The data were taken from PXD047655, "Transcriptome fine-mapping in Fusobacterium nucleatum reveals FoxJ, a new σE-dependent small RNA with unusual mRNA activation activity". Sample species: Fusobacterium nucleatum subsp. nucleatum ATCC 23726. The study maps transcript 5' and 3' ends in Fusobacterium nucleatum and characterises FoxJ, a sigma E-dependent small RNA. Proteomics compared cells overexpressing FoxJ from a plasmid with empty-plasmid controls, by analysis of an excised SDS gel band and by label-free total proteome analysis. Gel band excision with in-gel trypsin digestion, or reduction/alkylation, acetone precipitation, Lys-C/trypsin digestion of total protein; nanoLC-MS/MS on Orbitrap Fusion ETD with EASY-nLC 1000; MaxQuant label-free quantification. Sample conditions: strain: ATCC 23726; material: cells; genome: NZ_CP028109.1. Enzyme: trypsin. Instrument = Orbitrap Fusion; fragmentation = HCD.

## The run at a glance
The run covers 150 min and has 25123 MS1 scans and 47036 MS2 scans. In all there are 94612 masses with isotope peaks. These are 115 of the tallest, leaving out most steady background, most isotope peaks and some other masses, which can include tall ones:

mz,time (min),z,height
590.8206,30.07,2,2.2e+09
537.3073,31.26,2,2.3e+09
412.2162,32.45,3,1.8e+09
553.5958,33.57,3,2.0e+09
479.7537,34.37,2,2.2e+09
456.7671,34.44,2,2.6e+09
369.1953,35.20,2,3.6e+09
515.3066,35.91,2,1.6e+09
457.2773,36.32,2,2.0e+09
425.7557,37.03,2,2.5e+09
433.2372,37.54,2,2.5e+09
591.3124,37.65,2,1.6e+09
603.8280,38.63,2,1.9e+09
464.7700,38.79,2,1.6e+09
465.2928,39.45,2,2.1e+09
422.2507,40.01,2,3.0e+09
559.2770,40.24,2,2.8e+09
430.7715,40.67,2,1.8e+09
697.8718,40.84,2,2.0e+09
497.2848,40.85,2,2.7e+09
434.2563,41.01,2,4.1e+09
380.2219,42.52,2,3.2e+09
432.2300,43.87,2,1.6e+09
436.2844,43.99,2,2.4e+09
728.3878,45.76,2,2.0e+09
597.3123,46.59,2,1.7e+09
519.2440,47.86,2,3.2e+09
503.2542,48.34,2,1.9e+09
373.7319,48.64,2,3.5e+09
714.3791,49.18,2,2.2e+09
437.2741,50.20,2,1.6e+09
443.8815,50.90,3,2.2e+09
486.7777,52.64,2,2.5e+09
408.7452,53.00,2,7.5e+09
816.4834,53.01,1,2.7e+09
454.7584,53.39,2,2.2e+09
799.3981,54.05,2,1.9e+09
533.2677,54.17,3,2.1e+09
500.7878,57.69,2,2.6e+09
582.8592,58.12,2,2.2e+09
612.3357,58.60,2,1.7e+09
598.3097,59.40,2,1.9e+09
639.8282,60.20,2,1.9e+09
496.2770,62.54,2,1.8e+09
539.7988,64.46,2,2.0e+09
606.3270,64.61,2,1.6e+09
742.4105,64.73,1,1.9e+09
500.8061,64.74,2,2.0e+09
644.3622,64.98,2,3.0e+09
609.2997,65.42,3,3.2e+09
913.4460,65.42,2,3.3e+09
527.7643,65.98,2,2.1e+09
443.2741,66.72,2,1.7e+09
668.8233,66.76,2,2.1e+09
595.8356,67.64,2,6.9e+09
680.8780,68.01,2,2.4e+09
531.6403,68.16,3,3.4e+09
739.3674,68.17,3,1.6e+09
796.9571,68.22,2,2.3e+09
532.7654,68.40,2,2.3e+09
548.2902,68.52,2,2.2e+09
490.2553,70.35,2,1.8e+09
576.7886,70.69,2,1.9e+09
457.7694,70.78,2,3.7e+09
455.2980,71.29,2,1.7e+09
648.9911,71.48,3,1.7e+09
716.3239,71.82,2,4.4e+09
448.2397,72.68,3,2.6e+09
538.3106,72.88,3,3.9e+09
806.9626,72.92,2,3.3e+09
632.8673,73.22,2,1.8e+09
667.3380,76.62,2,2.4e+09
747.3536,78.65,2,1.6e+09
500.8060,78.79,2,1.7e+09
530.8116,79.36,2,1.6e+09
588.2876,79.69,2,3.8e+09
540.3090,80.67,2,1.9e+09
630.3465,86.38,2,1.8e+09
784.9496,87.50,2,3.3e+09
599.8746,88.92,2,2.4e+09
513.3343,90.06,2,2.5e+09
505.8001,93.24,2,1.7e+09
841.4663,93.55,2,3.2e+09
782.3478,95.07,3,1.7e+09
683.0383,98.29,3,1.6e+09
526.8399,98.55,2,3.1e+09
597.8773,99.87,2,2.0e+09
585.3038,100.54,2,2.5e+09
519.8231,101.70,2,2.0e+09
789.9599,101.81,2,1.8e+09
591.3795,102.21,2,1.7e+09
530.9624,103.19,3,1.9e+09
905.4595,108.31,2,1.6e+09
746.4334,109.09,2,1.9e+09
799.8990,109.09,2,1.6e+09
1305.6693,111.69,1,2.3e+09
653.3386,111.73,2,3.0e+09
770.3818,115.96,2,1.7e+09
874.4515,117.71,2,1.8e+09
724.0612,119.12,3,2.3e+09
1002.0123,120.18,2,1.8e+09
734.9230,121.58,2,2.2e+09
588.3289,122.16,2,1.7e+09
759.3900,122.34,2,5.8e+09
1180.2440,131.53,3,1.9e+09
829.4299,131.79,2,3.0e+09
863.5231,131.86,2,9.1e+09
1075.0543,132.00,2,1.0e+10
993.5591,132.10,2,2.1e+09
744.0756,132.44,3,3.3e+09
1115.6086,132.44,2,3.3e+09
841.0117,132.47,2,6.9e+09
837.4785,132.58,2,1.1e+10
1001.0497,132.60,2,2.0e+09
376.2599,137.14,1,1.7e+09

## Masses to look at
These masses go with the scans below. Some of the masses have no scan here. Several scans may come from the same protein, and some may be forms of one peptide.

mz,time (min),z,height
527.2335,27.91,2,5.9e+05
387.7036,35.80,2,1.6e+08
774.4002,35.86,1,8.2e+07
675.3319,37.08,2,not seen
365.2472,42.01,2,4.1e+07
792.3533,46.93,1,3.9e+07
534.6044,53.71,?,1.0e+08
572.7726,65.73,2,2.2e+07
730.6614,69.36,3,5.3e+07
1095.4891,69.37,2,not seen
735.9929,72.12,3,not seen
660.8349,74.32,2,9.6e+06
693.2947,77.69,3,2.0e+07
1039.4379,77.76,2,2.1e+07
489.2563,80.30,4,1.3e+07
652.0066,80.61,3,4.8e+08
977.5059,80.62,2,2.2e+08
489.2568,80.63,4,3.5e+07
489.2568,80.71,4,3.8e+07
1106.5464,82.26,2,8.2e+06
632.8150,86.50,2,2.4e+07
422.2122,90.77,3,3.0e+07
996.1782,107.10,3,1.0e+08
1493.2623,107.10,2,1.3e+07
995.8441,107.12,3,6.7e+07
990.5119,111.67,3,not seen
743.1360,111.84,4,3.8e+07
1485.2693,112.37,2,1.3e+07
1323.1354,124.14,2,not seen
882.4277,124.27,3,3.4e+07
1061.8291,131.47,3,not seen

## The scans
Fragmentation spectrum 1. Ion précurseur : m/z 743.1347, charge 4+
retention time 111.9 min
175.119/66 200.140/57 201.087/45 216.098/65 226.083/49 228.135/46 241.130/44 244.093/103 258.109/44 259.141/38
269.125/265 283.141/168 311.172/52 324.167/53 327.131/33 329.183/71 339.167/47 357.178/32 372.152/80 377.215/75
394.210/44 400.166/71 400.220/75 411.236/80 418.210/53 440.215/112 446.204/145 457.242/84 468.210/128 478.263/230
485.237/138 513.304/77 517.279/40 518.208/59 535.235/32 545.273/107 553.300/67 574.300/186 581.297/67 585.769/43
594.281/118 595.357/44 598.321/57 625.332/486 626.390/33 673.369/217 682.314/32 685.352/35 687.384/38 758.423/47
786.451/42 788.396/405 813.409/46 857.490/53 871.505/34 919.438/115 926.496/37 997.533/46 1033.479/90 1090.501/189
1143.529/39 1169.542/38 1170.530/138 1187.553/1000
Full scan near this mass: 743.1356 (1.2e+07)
Annotation: y1 175.119, y3 377.215, y4 478.263, y5 625.332, y6 788.396, y7 919.438, y8 1033.479, y9 1090.501, y10 1187.553, y10++ 594.281, b3 258.109, b4 372.152, b5 485.237, b6 598.321, b7 685.352, b8 813.409, b9 926.496, b10 997.533, y2-NH3 259.141, y10-H2O 1169.542, y10-NH3 1170.530, y10-NH3++ 585.769, b5-NH3 468.210, b6-NH3 581.297, a5 457.242, int. NI-CO 200.140, int. AE 201.087, int. SQ 216.098, int. EN-H2O 226.083, int. NI 228.135, int. EN 244.093, int. PGN 269.125, int. PGQ 283.141, int. LSQ-H2O 311.172, int. LSQ 329.183, int. ENI-H2O 339.167, int. ENI 357.178, int. PGNM 400.166, int. SQIA 400.220, int. KPGQ 411.236, int. PGQY 446.204, int. PGQYV 545.273
Matches: {"GAENILSQIAIKPGQYVPGNMYFTTTR": "confident, 99%"}

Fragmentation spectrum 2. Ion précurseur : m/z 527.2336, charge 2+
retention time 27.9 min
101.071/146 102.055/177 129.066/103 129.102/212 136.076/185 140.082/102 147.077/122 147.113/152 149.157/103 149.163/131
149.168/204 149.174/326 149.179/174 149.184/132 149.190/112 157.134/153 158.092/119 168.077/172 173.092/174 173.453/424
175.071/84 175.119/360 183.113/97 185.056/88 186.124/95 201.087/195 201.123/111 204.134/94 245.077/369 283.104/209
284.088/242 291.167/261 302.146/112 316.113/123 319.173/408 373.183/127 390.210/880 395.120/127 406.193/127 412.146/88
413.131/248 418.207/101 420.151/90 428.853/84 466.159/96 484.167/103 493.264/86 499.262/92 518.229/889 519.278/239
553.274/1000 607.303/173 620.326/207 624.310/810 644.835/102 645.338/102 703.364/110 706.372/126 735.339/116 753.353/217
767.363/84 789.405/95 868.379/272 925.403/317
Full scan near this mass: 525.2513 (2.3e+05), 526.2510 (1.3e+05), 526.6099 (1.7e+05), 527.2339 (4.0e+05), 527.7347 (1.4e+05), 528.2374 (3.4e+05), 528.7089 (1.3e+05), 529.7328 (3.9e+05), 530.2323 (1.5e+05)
Annotation: y1 175.119, y3 319.173, y4 390.210, y5 553.274, y6 624.310, y7 753.353, y8 868.379, y9 925.403, y3-NH3 302.146, y4-NH3 373.183, y7-H2O 735.339, b2-H2O 168.077, b3-H2O 283.104, b3-NH3 284.088, b4-H2O 412.146, b4-NH3 413.131, b5-NH3 484.167, a1 101.071, a2 158.092, parent-H2O++ 518.229, int. AG 129.066, int. EA-CO 173.092, int. EA 201.087, int. DE 245.077, int. DEA 316.113, immonium E 102.055, immonium Y 136.076
Matches: {"QGDEAYAGSR": "confident, 99%"}

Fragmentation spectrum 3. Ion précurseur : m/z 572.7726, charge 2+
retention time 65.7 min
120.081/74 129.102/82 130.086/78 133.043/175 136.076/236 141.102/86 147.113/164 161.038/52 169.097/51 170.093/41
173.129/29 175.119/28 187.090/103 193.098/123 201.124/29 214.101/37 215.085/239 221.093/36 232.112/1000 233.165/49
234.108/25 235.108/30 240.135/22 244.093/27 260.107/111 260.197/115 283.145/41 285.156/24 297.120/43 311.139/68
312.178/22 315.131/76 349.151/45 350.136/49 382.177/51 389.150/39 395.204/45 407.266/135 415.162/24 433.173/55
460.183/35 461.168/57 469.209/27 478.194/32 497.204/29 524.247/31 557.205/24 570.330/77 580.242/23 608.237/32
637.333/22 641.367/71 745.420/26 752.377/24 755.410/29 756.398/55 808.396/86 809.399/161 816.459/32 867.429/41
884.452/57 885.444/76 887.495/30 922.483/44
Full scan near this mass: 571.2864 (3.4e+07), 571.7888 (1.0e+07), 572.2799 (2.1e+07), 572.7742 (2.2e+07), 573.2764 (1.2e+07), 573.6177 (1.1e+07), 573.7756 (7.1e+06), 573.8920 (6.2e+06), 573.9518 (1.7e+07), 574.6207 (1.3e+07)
Annotation: y1 147.113, y2 260.197, y3 407.266, y4 570.330, y5 641.367, y6 756.398, y7 885.444, b2 260.107, b3 389.150, y1-H2O 129.102, y1-NH3 130.086, y7-H2O 867.429, b5-H2O 557.205, a1 133.043, a2 232.112, int. AY 235.108, int. YF-CO 283.145, int. YF 311.139, int. N[Deamidated]AY 350.136, int. AYF 382.177, int. N[Deamidated]AYF 497.204, immonium F 120.081, immonium Y 136.076
Matches: {"C[Carbamidomethyl]VEN[Deamidated]AYFIK": "fairly confident, 95%"}

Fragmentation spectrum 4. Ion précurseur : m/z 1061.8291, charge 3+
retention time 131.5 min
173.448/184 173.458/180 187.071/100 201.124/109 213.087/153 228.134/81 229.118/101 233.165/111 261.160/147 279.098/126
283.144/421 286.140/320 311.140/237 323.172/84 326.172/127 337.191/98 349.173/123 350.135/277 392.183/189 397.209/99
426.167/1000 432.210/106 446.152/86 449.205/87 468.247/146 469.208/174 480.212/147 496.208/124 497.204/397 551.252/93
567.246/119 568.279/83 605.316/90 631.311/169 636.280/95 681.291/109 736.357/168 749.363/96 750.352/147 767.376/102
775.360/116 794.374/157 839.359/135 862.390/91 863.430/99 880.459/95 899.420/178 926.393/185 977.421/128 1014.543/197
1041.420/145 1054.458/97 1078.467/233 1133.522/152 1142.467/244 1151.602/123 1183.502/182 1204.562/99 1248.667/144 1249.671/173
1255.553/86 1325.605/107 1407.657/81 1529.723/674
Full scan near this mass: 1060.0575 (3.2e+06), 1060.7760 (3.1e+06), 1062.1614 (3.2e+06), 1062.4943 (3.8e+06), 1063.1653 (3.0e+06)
Annotation: y3 349.173, y4 496.208, y5 567.246, y6 681.291, y8 839.359, y9 926.393, y10 1041.420, y11 1142.467, y12 1255.553, b7 767.376, b8 880.459, b12 1325.605, y4-CH4SO 432.210, y8-CH4SO 775.360, y9-CH4SO 862.390, y10-CH4SO 977.421, y11-CH4SO 1078.467, b6-H2O 636.280, b7-H2O 749.363, b7-NH3 750.352, b8-NH3 863.430, b13-NH3 1407.657
Matches: {"AGYNTFLINSEDVYIDLLTDSGTNAM[Oxidation]SDK": "fairly confident, 90%"}

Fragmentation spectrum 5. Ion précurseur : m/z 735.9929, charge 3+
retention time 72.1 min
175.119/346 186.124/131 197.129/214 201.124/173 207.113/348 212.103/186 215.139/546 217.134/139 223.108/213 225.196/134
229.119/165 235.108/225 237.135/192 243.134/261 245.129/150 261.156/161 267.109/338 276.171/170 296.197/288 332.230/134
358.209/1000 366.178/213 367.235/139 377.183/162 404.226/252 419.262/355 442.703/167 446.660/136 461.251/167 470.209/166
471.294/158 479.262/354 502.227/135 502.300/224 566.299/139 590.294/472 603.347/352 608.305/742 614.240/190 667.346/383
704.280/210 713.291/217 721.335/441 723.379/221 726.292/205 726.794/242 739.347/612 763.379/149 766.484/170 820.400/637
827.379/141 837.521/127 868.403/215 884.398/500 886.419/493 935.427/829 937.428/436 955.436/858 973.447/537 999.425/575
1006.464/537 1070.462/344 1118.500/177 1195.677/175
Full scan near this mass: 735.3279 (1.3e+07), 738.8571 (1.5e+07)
Annotation: y3 332.230, y4 419.262, y5 566.299, y6 667.346, y7 827.379, y8 884.398, y8++ 442.703, y9 999.425, y10 1070.462, b2 243.134, b4 479.262, b5 608.305, b6 739.347, b7 886.419, b8 973.447, y5-CH4SO 502.300, y6-CH4SO 603.347, y7-CH4SO 763.379, y8-CH4SO 820.400, y9-CH4SO 935.427, y10-CH4SO 1006.464, b4-H2O 461.251, b5-H2O 590.294, b6-H2O 721.335, b7-H2O 868.403, b8-H2O 955.436, b9-H2O 1118.500, a2 215.139, int. GK 186.124, int. FS-CO 207.113, int. FS 235.108, int. VH 237.135, int. HE 267.109, int. VHE 366.178
Matches: {"EIVHEMFSYADGC[Carbamidomethyl]TM[Oxidation]SGKK": "confident, 99%"}

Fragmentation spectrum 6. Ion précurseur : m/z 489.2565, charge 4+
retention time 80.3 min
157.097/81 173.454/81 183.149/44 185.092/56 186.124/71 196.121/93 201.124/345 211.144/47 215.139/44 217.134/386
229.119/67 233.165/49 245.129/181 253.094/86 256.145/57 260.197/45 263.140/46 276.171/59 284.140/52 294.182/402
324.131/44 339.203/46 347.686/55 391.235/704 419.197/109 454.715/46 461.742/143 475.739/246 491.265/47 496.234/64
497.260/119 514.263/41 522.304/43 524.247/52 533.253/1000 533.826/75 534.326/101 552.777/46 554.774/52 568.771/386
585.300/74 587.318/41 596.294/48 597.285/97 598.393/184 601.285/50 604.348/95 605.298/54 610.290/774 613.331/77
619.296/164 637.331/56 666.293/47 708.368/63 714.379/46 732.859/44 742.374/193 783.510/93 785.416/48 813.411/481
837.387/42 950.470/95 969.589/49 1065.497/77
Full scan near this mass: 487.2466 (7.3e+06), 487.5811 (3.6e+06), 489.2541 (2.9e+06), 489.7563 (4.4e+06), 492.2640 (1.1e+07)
Annotation: y2 294.182, y3 391.235, y3++ 196.121, y5 604.348, b2 229.119, b5 613.331, b6 742.374, b7 813.411, b8 950.470, b8++ 475.739, b9 1065.497, b9++ 533.253, b10++ 568.771, b11++ 619.296, b13++ 732.859, y2-H2O 276.171, y5-NH3 587.318, b9-H2O++ 524.247, b11-H2O++ 610.290, a2 201.124, a6 714.379, a7 785.416, int. TL 215.139, int. PF-CO 217.134, int. PF 245.129, int. HD 253.094, int. AHD 324.131, int. IRDE 514.263
Matches: {"DIIRDEAHDATLNVPFK": "confident, 99%"}

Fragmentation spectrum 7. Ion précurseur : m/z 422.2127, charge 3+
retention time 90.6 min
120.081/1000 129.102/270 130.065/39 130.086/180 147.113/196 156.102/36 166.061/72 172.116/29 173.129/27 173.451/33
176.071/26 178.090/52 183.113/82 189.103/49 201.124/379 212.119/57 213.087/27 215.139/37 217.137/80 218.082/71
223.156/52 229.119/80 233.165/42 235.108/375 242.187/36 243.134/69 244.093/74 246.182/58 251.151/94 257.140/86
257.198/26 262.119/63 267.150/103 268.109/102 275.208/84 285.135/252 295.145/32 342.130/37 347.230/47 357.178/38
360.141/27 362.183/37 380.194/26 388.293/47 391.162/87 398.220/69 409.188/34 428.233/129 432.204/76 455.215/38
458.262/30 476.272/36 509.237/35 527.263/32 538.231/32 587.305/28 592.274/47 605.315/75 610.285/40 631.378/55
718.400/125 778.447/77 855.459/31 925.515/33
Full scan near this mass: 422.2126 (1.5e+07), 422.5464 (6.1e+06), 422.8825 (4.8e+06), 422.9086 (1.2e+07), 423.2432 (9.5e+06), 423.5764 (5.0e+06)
Annotation: y1 147.113, y2 246.182, y3 347.230, y4 476.272, y5 605.315, y6 718.400, y7 855.459, y7++ 428.233, y1-H2O 129.102, y1-NH3 130.086, y4-H2O 458.262, y5-H2O 587.305, a2 235.108, int. TV-CO 173.129, int. TV-H2O 183.113, int. TV 201.124, int. LE-CO 215.139, int. HL-CO 223.156, int. LE 243.134, int. HL 251.151, int. FH-CO 257.140, int. FF-CO 267.150, int. FH 285.135, int. FF 295.145, int. EET-H2O 342.130, int. EET 360.141, int. HLE-H2O 362.183, int. HLE 380.194, int. FHL 398.220, int. FFH 432.204, int. HLEE 509.237, int. FHLE 527.263, immonium F 120.081
Matches: {"N[Deamidated]FFHLEETVK": "tentative, 45%", "NFFHLEETVK selected as M+1": "tentative, 45%"}

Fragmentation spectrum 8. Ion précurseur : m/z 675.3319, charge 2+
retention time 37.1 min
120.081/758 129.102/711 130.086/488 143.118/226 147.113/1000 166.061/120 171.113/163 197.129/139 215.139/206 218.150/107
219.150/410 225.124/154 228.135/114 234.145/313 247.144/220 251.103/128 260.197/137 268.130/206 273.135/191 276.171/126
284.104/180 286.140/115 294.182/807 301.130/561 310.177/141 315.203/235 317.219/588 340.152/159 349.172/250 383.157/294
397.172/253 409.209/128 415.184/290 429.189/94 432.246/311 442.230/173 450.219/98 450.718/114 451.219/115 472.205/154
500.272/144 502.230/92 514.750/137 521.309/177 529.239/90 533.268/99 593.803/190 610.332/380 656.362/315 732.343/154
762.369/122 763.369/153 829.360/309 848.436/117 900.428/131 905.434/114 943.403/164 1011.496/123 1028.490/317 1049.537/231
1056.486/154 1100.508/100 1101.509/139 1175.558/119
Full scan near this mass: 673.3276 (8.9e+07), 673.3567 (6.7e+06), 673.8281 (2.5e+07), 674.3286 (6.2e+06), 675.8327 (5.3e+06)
Annotation: y1 147.113, y2 294.182, y5 521.309, y9 1049.537, y10++ 593.803, b2 301.130, b3 429.189, b6 829.360, b6++ 415.184, b8 943.403, b8++ 472.205, b9 1056.486, y1-H2O 129.102, y1-NH3 130.086, y2-H2O 276.171, a2 273.135, a9 1028.490, int. GGI 228.135, int. QERN[Deamidated] 529.239, immonium F 120.081
Matches: {"YHQERN[Deamidated]GGIFK": "confident, 98%"}

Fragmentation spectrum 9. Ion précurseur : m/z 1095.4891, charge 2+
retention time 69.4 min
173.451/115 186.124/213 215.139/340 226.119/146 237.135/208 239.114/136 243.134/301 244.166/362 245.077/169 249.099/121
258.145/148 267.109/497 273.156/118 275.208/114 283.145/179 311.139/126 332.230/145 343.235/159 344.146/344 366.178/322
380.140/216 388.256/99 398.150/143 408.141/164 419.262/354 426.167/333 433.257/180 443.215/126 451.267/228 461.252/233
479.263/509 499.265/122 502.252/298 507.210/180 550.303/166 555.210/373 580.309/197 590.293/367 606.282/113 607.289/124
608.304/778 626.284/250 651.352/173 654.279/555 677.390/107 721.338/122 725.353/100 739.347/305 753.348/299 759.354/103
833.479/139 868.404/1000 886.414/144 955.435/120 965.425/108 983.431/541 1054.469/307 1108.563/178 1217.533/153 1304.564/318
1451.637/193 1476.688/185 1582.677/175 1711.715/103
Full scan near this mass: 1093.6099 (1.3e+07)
Relative to scan 5, the neutral mass is about 15.99 Da lighter. Recurring here: that scan's b2, b4, b5, b6, b7, y3 and y4. Moved by the same mass: scan 5's y5 to 550.303, y6 to 651.352, y8 to 868.404, y9 to 983.431, y10 to 1054.469.
Annotation: y2 275.208, y3 332.230, y4 419.262, y5 550.303, y6 651.352, y8 868.404, y9 983.431, y10 1054.469, y11 1217.533, y12 1304.564, y13 1451.637, y14 1582.677, y15 1711.715, b2 243.134, b4 479.263, b5 608.304, b6 739.347, b7 886.414, y9-H2O 965.425, b4-H2O 461.252, b5-H2O 590.293, b6-H2O 721.338, b8-H2O 955.435, a2 215.139, a4 451.267, a5 580.309, int. GK 186.124, int. VH 237.135, int. HE-CO 239.114, int. HE-H2O 249.099, int. HE 267.109, int. SGK 273.156, int. VHE 366.178, int. HEM-H2O 380.140, int. HEM 398.150
Matches: {"EIVHEMFSYADGC[Carbamidomethyl]TMSGKK": "confident, 99%"}

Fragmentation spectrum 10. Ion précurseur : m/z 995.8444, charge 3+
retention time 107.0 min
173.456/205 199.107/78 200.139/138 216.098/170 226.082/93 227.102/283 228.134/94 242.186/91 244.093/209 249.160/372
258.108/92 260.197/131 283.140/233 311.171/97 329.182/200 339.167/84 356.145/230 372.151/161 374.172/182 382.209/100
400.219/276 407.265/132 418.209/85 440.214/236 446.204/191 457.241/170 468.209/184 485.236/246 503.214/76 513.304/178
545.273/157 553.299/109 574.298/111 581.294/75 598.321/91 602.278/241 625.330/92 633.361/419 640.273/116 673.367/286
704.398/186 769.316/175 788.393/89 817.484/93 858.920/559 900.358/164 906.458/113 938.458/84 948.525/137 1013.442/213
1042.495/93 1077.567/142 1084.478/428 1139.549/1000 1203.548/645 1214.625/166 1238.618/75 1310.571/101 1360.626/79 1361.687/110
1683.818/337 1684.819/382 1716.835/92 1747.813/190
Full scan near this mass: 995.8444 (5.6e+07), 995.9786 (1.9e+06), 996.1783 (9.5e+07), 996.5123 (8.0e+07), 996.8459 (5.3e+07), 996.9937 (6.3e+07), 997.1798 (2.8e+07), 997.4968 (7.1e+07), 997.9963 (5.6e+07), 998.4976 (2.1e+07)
Relative to scan 1, the neutral mass is about 16.00 Da heavier. Recurring here: that scan's b3, b4, b5, b6, y5 and y6. Shifted by that mass, divided by the ion's charge: scan 1's y10 to 1203.548, y10++ to 602.278.
Annotation: y5 625.330, y6 788.393, y10 1203.548, y10++ 602.278, y15 1747.813, y16++ 938.458, b3 258.108, b4 372.151, b5 485.236, b6 598.321, y9-CH4SO 1042.495, y10-CH4SO 1139.549, y11-CH4SO 1238.618, y15-CH4SO 1683.818, y16-CH4SO++ 906.458, b6-NH3 581.294, a5 457.241, y15-CH4SO isotope 1684.819
Matches: {"GAENILSQIAIKPGQYVPGNM[Oxidation]YFTTTR": "fairly confident, 85%"}

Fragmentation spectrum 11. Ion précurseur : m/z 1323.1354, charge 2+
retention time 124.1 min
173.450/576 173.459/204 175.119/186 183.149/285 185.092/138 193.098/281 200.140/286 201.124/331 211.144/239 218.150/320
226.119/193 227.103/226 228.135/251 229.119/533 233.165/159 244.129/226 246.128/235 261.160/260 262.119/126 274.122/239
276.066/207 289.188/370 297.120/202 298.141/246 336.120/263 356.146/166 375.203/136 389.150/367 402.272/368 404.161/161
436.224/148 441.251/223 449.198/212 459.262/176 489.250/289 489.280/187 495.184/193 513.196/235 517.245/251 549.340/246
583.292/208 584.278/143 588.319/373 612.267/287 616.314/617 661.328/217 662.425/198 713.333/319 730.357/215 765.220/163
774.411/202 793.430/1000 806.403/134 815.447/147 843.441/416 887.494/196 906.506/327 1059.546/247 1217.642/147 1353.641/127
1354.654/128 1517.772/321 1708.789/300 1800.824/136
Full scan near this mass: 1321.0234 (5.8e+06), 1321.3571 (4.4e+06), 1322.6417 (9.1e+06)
Annotation: y2 218.150, y3 289.188, y4 402.272, y5 549.340, y6 662.425, b2 244.129, b3 404.161, b4 517.245, b5 616.314, b6 730.357, b7 843.441, b11 1217.642, y2-H2O 200.140, y2-NH3 201.124, b2-H2O 226.119, b2-NH3 227.103, b6-NH3 713.333, a4 489.250, a5 588.319, a7 815.447, int. IGG 228.135, int. GGF 262.119, int. IGGF 375.203, int. DC[Carbamidomethyl]L 389.150
Matches: {"KDC[Carbamidomethyl]LVNIGGFLC[Carbamidomethyl]M[Oxidation]NDDDLFLAAK": "fairly confident, 90%"}

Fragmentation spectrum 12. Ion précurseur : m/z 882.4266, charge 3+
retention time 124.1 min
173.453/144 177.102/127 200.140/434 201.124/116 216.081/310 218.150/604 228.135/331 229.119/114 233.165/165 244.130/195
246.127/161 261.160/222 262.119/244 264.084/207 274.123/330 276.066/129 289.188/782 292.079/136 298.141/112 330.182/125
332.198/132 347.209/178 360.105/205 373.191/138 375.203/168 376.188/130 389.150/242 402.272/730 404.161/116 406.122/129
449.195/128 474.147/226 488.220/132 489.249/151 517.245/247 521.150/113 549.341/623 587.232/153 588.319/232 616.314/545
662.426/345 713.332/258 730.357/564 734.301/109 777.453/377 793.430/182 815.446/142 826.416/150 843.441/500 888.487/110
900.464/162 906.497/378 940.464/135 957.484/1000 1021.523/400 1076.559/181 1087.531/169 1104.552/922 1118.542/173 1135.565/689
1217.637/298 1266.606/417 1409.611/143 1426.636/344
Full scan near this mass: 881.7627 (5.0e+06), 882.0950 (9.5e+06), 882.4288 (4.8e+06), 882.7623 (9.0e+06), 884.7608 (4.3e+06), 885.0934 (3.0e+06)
The same neutral mass as scan 11, in a different charge state and at about the same time. The peaks in common include that scan's b6, b7, b11, y2, y3, y4, y5 and y6.
Annotation: y2 218.150, y3 289.188, y4 402.272, y5 549.341, y6 662.426, y7 777.453, b2 244.130, b3 404.161, b4 517.245, b5 616.314, b6 730.357, b7 843.441, b8 900.464, b9 957.484, b10 1104.552, b11 1217.637, y2-H2O 200.140, y2-NH3 201.124, b6-NH3 713.332, b7-NH3 826.416, b9-NH3 940.464, b10-NH3 1087.531, a4 489.249, a5 588.319, a7 815.446, a10 1076.559, int. NI 228.135, int. DL 229.119, int. FL-CO 233.165, int. C[Carbamidomethyl]L-CO 246.127, int. FL 261.160, int. GGF 262.119, int. C[Carbamidomethyl]L 274.123, int. DC[Carbamidomethyl] 276.066, int. FLA 332.198, int. C[Carbamidomethyl]LV 373.191, int. IGGF 375.203, int. DLF 376.188, int. DC[Carbamidomethyl]L 389.150, int. DC[Carbamidomethyl]LV 488.220
Matches: {"KDC[Carbamidomethyl]LVNIGGFLC[Carbamidomethyl]M[Oxidation]NDDDLFLAAK": "fairly confident, 90%"}

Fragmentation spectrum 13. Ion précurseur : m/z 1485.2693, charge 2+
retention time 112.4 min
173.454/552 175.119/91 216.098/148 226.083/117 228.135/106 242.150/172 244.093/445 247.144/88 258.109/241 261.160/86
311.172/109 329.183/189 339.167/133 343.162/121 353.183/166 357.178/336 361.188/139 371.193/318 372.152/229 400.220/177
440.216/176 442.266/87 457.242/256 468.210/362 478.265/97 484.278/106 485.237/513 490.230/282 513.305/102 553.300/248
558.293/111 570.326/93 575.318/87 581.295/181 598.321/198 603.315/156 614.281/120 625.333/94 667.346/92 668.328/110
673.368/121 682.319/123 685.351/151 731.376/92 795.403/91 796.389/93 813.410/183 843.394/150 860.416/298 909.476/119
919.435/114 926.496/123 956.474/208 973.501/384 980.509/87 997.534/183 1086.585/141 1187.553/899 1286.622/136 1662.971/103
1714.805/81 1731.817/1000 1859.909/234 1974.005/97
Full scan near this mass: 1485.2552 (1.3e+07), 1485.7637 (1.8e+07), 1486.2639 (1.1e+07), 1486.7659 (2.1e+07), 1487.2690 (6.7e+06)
The same neutral mass as scan 1, at another charge and at about the same time. Recurring here: that scan's b8, b9, b10, y1, y4, y5, y7 and y10.
Annotation: y1 175.119, y4 478.265, y5 625.333, y7 919.435, y10 1187.553, y11 1286.622, y15 1731.817, y16 1859.909, b3 258.109, b4 372.152, b5 485.237, b6 598.321, b7 685.351, b8 813.410, b9 926.496, b10 997.534, y15-NH3 1714.805, b5-NH3 468.210, b6-NH3 581.295, b7-H2O 667.346, b7-NH3 668.328, b8-H2O 795.403, b8-NH3 796.389, b9-NH3 909.476, b10-NH3 980.509, a5 457.242, a6 570.326, int. SQ 216.098, int. EN-H2O 226.083, int. NI 228.135, int. QI 242.150, int. EN 244.093, int. LSQ-H2O 311.172, int. LSQ 329.183, int. ENI-H2O 339.167, int. ENI 357.178, int. SQIA 400.220, int. ILSQ 442.266
Matches: {"GAENILSQIAIKPGQYVPGNMYFTTTR": "confident, 99%"}

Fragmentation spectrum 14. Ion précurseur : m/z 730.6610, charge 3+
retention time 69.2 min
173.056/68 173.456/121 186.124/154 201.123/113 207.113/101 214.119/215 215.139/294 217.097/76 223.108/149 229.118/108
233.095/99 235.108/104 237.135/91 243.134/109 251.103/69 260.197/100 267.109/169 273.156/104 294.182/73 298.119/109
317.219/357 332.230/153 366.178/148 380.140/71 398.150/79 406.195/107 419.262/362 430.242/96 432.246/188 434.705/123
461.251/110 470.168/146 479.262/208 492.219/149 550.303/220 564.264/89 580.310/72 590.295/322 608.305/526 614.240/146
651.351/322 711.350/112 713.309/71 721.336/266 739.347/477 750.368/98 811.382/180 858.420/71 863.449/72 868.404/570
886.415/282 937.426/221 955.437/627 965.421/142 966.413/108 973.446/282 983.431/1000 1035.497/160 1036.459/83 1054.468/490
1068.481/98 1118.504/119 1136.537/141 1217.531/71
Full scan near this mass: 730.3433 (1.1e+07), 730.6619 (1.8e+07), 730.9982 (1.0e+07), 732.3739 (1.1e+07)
The same neutral mass as scan 9, in a different charge state and at about the same time. Shared peaks include scan 9's y3, y4, y5, y6, y8, y9, y10 and y11.
Annotation: y3 332.230, y4 419.262, y5 550.303, y6 651.351, y7 811.382, y7++ 406.195, y8 868.404, y8++ 434.705, y9 983.431, y9++ 492.219, y10 1054.468, y11 1217.531, b2 243.134, b4 479.262, b5 608.305, b6 739.347, b7 886.415, b8 973.446, y9-H2O 965.421, y9-NH3 966.413, y10-H2O 1036.459, b4-H2O 461.251, b5-H2O 590.295, b6-H2O 721.336, b8-H2O 955.437, b9-H2O 1118.504, a2 215.139, a5 580.310, a6 711.350, a7 858.420, int. DG 173.056, int. GK 186.124, int. FS-CO 207.113, int. FS-H2O 217.097, int. SY-CO 223.108, int. TM 233.095, int. FS 235.108, int. VH 237.135, int. SY 251.103, int. HE 267.109, int. SGK 273.156, int. VHE 366.178, int. HEM-H2O 380.140, int. HEM 398.150
Matches: {"EIVHEMFSYADGC[Carbamidomethyl]TMSGKK": "confident, 99%"}

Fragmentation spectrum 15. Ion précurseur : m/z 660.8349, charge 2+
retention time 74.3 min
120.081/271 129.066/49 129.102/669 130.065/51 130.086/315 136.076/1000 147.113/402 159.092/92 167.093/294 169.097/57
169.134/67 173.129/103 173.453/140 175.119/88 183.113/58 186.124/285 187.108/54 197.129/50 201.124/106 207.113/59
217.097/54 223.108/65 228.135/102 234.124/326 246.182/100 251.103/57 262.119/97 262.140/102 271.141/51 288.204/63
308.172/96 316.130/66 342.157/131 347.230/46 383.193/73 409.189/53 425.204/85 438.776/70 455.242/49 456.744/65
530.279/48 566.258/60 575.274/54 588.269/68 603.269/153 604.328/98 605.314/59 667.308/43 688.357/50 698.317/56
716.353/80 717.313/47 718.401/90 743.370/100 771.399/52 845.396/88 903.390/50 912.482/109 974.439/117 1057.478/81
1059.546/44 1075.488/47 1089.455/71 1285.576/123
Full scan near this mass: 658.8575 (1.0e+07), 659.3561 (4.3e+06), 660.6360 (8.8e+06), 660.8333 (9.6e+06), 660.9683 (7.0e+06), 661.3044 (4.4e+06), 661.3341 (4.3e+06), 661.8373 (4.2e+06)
Annotation: y1 147.113, y2 246.182, y3 347.230, y5 605.314, y6 718.401, y7 912.482, y7++ 456.744, y8 1059.546, y8++ 530.279, b2 262.119, b3 409.189, b4 603.269, b5 716.353, b6 845.396, b7 974.439, b8 1075.488, y1-H2O 129.102, y1-NH3 130.086, b8-H2O 1057.478, a2 234.124, a4 575.274, a5 688.357, int. FH[Carbamidomethyl]L 455.242, int. H[Carbamidomethyl]LEE 566.258, immonium F 120.081
Matches: {"NFFH[Carbamidomethyl]LEETVK": "fairly confident, 90%"}

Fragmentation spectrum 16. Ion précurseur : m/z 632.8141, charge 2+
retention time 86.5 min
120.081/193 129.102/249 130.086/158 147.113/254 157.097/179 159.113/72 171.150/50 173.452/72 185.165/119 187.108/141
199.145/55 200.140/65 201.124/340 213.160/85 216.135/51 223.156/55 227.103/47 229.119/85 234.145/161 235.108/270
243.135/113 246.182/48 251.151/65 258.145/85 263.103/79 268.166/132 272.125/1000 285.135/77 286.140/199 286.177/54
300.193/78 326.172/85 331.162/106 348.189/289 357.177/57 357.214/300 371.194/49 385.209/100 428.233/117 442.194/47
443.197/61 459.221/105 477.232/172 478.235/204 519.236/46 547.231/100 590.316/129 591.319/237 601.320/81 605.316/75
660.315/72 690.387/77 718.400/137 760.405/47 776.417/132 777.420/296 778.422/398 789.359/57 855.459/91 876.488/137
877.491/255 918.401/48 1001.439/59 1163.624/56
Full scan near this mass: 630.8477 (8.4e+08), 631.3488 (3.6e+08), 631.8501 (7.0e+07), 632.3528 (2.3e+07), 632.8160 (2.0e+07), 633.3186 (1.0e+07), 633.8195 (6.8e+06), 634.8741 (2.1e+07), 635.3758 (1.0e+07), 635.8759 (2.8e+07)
Relative to scan 15, the neutral mass is about 56.04 Da lighter. Recurring here: that scan's y1, y2, y5 and y6. Moved by the same mass: that scan's b4 to 547.231, b5 to 660.315, b6 to 789.359, b7 to 918.401.
Annotation: y1 147.113, y2 246.182, y5 605.316, y6 718.400, y7 855.459, y7++ 428.233, b2 263.103, b4 547.231, b5 660.315, b6 789.359, b7 918.401, y1-H2O 129.102, y1-NH3 130.086, b8-H2O 1001.439, a2 235.108, a4 519.236, immonium F 120.081
Matches: {"N[Deamidated]FFHLEETVK": "confident, 98%"}

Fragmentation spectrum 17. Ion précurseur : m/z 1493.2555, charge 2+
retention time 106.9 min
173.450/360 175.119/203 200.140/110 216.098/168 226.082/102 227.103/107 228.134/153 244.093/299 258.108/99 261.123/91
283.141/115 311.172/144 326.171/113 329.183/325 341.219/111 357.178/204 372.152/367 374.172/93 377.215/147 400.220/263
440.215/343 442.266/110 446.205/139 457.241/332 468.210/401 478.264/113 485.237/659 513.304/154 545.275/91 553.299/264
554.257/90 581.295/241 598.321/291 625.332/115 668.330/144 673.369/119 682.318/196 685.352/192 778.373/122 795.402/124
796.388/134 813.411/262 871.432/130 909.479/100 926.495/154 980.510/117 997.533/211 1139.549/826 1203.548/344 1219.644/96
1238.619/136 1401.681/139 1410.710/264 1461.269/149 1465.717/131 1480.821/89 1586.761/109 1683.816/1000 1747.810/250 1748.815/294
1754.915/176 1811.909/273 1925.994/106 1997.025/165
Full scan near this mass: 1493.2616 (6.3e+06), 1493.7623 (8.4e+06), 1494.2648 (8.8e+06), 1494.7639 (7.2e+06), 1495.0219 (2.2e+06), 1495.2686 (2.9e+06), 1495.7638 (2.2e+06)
The same neutral mass as scan 10, in a different charge state and at about the same time. The peaks in common include that scan's b3, b4, b5, b6, y5, y10 and y15.
Annotation: y1 175.119, y3 377.215, y4 478.264, y5 625.332, y10 1203.548, y15 1747.810, b3 258.108, b4 372.152, b5 485.237, b6 598.321, b7 685.352, b8 813.411, b9 926.495, b10 997.533, y7-CH4SO 871.432, y10-CH4SO 1139.549, y11-CH4SO 1238.619, y12-CH4SO 1401.681, y14-CH4SO 1586.761, y15-CH4SO 1683.816, y16-CH4SO 1811.909, b5-NH3 468.210, b6-NH3 581.295, b7-NH3 668.330, b8-H2O 795.402, b8-NH3 796.388, b10-NH3 980.510, a5 457.241, parent-CH4SO++ 1461.269, int. PGQ 283.141, int. LSQ-H2O 311.172, int. LSQ 329.183, int. NIL 341.219, int. ENI 357.178, int. SQIA 400.220, int. ILSQ 442.266, int. PGQY 446.205, int. PGQYV 545.275, y15 isotope 1748.815
Matches: {"GAENILSQIAIKPGQYVPGNM[Oxidation]YFTTTR": "confident, 98%"}

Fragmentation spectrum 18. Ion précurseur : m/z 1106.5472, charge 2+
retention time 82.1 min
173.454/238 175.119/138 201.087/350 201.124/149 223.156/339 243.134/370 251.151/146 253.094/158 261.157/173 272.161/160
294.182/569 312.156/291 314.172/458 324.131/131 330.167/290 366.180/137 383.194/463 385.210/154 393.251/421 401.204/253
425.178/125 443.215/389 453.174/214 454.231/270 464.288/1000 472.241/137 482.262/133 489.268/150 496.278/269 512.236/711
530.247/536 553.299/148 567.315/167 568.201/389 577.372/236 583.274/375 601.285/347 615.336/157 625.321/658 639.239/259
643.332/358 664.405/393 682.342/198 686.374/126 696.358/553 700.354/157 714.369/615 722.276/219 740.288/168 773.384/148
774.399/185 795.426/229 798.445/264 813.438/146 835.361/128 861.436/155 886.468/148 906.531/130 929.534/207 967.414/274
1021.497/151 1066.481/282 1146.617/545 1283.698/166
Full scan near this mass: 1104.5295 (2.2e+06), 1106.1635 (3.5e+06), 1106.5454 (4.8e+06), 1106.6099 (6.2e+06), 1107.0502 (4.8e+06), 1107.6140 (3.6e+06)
Annotation: y2 261.157, y4 489.268, y7 774.399, y10 1146.617, b4 453.174, b5 568.201, b6 639.239, b7 740.288, b9 967.414, b10 1066.481, y4-NH3 472.241, y6-NH3 700.354, b7-H2O 722.276, b8-H2O 835.361, a4 425.178
Matches: {"DEAHDATLNVPFKGDIDLNK": "fairly confident, 90%"}

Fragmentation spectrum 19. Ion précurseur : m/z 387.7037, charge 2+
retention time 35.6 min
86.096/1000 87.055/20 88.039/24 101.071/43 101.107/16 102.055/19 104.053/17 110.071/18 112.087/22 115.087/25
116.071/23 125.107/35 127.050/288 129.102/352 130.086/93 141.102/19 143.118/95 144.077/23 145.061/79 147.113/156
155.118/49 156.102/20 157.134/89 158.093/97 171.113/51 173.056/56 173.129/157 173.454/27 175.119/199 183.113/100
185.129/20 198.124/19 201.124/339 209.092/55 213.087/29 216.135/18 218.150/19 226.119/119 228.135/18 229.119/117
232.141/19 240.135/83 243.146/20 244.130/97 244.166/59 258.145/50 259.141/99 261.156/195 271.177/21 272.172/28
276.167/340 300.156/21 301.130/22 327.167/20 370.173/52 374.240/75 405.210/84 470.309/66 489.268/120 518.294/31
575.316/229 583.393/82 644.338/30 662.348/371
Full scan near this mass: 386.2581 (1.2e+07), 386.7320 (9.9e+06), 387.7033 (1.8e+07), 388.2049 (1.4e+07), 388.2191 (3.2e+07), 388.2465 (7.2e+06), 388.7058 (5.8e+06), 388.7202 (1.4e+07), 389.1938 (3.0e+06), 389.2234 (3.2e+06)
Annotation: y1 147.113, y2 261.156, y3 374.240, y4 489.268, b2 173.056, y1-H2O 129.102, y1-NH3 130.086, y2-H2O 243.146, y2-NH3 244.130, a2 145.061, a3 258.145, immonium L/I 86.096, immonium N 87.055, immonium D 88.039, immonium K 101.107
Matches: {"GDIDLNK": "fairly confident, 95%"}

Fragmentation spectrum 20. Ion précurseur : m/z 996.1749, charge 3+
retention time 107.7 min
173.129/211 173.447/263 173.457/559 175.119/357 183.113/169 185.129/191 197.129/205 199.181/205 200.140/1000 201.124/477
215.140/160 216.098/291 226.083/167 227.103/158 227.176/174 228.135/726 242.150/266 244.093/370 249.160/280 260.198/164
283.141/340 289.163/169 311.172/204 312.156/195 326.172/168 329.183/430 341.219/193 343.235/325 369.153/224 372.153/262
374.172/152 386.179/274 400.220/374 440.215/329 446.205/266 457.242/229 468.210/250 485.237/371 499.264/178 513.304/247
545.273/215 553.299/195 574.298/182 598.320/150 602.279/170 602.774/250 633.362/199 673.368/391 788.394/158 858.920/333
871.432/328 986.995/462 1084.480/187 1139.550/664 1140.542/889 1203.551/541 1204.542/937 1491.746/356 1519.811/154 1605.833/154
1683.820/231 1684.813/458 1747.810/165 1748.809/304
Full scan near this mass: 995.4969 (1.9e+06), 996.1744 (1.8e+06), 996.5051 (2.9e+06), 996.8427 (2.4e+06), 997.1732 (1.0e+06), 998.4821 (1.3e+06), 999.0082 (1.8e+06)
Annotation: y1 175.119, y6 788.394, y10 1203.551, y10++ 602.279, y15 1747.810, b4 372.153, b5 485.237, b6 598.320, y7-CH4SO 871.432, y10-CH4SO 1139.550, y15-CH4SO 1683.820, a5 457.242, y15-CH4SO isotope 1684.813, y15 isotope 1748.809
Matches: {"GAENILSQIAIKPGQYVPGNM[Oxidation]YFTTTR selected as M+1": "leaning, 75%", "GAENILSQIAIKPGQYVPGN[Deamidated]M[Oxidation]YFTTTR": "doubtful, 5%"}

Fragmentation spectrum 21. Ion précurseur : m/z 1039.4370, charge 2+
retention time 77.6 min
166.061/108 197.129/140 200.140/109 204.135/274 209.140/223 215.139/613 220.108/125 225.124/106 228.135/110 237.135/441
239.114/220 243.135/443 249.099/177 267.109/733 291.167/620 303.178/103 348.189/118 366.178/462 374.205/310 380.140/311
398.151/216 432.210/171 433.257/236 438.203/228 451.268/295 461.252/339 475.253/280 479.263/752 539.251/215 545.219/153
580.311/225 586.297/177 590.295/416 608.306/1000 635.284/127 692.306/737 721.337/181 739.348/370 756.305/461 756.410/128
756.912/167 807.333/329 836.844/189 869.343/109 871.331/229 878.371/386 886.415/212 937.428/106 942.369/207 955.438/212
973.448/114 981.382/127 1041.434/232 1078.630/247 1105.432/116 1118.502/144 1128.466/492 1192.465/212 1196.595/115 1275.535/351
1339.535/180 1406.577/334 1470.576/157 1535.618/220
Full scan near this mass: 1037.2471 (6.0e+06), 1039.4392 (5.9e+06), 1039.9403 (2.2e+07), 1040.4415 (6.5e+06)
Relative to scan 5, the neutral mass is about 128.10 Da lighter. Recurring here: that scan's b2, b4, b5, b6, b7 and b8. Shifted by that mass: scan 5's y3 to 204.135 (y2 here), y4 to 291.167 (y3 here), y5 to 438.203 (y4 here), y6 to 539.251 (y5 here), y8 to 756.305 (y7 here).
Annotation: y2 204.135, y3 291.167, y4 438.203, y5 539.251, y7 756.305, y8 871.331, y9 942.369, y10 1105.432, y11 1192.465, y12 1339.535, y13 1470.576, b2 243.135, b4 479.263, b5 608.306, b6 739.348, b7 886.415, b8 973.448, y4-CH4SO 374.205, y5-CH4SO 475.253, y6-CH4SO 635.284, y7-CH4SO 692.306, y8-CH4SO 807.333, y9-CH4SO 878.371, y10-CH4SO 1041.434, y11-CH4SO 1128.466, y12-CH4SO 1275.535, y13-CH4SO 1406.577, y14-CH4SO 1535.618, b2-H2O 225.124, b4-H2O 461.252, b5-H2O 590.295, b6-H2O 721.337, b8-H2O 955.438, b9-H2O 1118.502, a2 215.139, a4 451.268, a5 580.311, int. VH-CO 209.140, int. VH 237.135, int. HE-CO 239.114, int. HE-H2O 249.099, int. HE 267.109, int. VHE 366.178, int. HEM-H2O 380.140, int. HEM 398.151, int. HEMF 545.219
Matches: {"EIVHEMFSYADGC[Carbamidomethyl]TM[Oxidation]SGK": "confident, 99%"}

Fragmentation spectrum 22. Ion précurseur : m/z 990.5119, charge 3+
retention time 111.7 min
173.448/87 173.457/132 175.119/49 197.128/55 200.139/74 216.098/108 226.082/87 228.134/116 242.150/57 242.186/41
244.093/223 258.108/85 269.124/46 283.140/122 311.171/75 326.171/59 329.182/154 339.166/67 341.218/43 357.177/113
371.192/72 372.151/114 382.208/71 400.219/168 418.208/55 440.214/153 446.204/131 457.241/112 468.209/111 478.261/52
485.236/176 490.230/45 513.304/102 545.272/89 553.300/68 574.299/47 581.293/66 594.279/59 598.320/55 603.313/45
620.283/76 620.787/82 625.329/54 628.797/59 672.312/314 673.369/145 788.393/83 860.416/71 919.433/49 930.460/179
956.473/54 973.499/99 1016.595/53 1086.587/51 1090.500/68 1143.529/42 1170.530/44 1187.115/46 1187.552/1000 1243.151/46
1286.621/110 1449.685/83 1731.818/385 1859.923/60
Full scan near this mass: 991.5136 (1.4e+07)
The same neutral mass as scan 1, in a different charge state and at about the same time. Shared peaks include that scan's y1, y4, y5, y6, y7, y9, y10 and y10++.
Annotation: y1 175.119, y4 478.261, y5 625.329, y6 788.393, y7 919.433, y9 1090.500, y10 1187.552, y10++ 594.279, y11 1286.621, y12 1449.685, y15 1731.818, y16 1859.923, y16++ 930.460, y22++ 1243.151, b3 258.108, b4 372.151, b5 485.236, b6 598.320, y10-NH3 1170.530, b5-NH3 468.209, b6-NH3 581.293, a5 457.241, int. VP 197.128, int. NI-CO 200.139, int. SQ 216.098, int. EN-H2O 226.082, int. NI 228.134, int. QI 242.150, int. IK 242.186, int. EN 244.093, int. PGN 269.124, int. PGQ 283.140, int. LSQ-H2O 311.171, int. LSQ 329.182, int. ENI-H2O 339.166, int. NIL 341.218, int. ENI 357.177, int. SQIA 400.219, int. PGQY 446.204, int. PGQYV 545.272
Matches: {"GAENILSQIAIKPGQYVPGNMYFTTTR": "confident, 99%"}

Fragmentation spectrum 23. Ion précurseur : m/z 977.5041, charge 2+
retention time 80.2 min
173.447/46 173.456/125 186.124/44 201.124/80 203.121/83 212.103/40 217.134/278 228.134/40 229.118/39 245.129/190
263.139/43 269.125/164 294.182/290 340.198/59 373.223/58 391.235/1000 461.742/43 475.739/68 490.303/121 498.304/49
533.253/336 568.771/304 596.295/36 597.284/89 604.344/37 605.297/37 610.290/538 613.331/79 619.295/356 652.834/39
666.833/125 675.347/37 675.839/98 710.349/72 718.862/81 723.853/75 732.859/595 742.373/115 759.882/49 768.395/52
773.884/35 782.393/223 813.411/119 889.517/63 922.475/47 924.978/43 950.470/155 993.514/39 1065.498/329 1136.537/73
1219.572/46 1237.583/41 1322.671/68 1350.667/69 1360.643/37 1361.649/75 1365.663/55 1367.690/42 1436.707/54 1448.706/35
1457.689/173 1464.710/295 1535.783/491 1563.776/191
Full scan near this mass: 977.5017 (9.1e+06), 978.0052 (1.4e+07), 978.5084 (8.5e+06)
Same neutral mass as scan 6, in a different charge state and at about the same time. Shared peaks include that scan's b9, b9++, b10++, b11++, b13++, y2, y3 and y5.
Annotation: y2 294.182, y3 391.235, y4 490.303, y5 604.344, y8 889.517, b2 229.118, b4 498.304, b5 613.331, b6 742.373, b7 813.411, b8 950.470, b8++ 475.739, b9 1065.498, b9++ 533.253, b10 1136.537, b10++ 568.771, b11 1237.583, b11++ 619.295, b12 1350.667, b12++ 675.839, b13 1464.710, b13++ 732.859, b14 1563.776, b14++ 782.393, y3-H2O 373.223, b11-H2O 1219.572, b11-H2O++ 610.290, b12-H2O++ 666.833, b13-H2O++ 723.853, b14-NH3++ 773.884, a2 201.124, a8 922.475, a12 1322.671, a13 1436.707, a14 1535.783, int. PF-CO 217.134, int. LN 228.134, int. PF 245.129
Matches: {"DIIRDEAHDATLNVPFK": "confident, 99%"}

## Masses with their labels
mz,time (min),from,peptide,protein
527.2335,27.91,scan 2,QGDEAYAGSR,tpl
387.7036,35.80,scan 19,GDIDLNK,tpl
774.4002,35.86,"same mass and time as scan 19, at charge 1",GDIDLNK,tpl
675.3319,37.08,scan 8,YHQERN[Deamidated]GGIFK,tpl
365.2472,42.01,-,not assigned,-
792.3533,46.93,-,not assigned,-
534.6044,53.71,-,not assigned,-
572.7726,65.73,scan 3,C[Carbamidomethyl]VEN[Deamidated]AYFIK,tpl
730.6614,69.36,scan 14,EIVHEMFSYADGC[Carbamidomethyl]TMSGKK,tpl
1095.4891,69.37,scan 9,EIVHEMFSYADGC[Carbamidomethyl]TMSGKK,tpl
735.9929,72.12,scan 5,EIVHEMFSYADGC[Carbamidomethyl]TM[Oxidation]SGKK,tpl
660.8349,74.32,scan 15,NFFH[Carbamidomethyl]LEETVK,tpl
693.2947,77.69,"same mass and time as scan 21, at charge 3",EIVHEMFSYADGC[Carbamidomethyl]TM[Oxidation]SGK,tpl
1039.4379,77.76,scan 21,EIVHEMFSYADGC[Carbamidomethyl]TM[Oxidation]SGK,tpl
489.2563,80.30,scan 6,DIIRDEAHDATLNVPFK,tpl
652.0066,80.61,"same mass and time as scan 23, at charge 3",DIIRDEAHDATLNVPFK,tpl
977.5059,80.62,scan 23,DIIRDEAHDATLNVPFK,tpl
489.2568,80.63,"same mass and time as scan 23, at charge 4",DIIRDEAHDATLNVPFK,tpl
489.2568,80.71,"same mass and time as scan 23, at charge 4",DIIRDEAHDATLNVPFK,tpl
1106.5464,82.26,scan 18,DEAHDATLNVPFKGDIDLNK,tpl
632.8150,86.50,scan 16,N[Deamidated]FFHLEETVK,tpl
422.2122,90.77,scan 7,N[Deamidated]FFHLEETVK (uncertain),tpl
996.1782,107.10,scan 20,GAENILSQIAIKPGQYVPGNM[Oxidation]YFTTTR selected as M+1 (uncertain),"tpl, if the peptide is right"
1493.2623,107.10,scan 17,GAENILSQIAIKPGQYVPGNM[Oxidation]YFTTTR,tpl
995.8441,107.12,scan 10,GAENILSQIAIKPGQYVPGNM[Oxidation]YFTTTR,tpl
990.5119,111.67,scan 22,GAENILSQIAIKPGQYVPGNMYFTTTR,tpl
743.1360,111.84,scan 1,GAENILSQIAIKPGQYVPGNMYFTTTR,tpl
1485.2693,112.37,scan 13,GAENILSQIAIKPGQYVPGNMYFTTTR,tpl
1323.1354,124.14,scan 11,KDC[Carbamidomethyl]LVNIGGFLC[Carbamidomethyl]M[Oxidation]NDDDLFLAAK,a variant or close relative of tpl
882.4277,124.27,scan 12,KDC[Carbamidomethyl]LVNIGGFLC[Carbamidomethyl]M[Oxidation]NDDDLFLAAK,a variant or close relative of tpl
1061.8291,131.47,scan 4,AGYNTFLINSEDVYIDLLTDSGTNAM[Oxidation]SDK,tpl

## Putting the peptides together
- Scans 1, 2, 3, 4, 5, 6, 7, 8, 9, 10, 11, 12, 13, 14, 15, 16, 17, 18, 19, 21, 22 and 23: 12 peptides of Tyrosine phenol-lyase (tpl, Q8RHM6) or of its close relatives. Scan 20 may belong here too.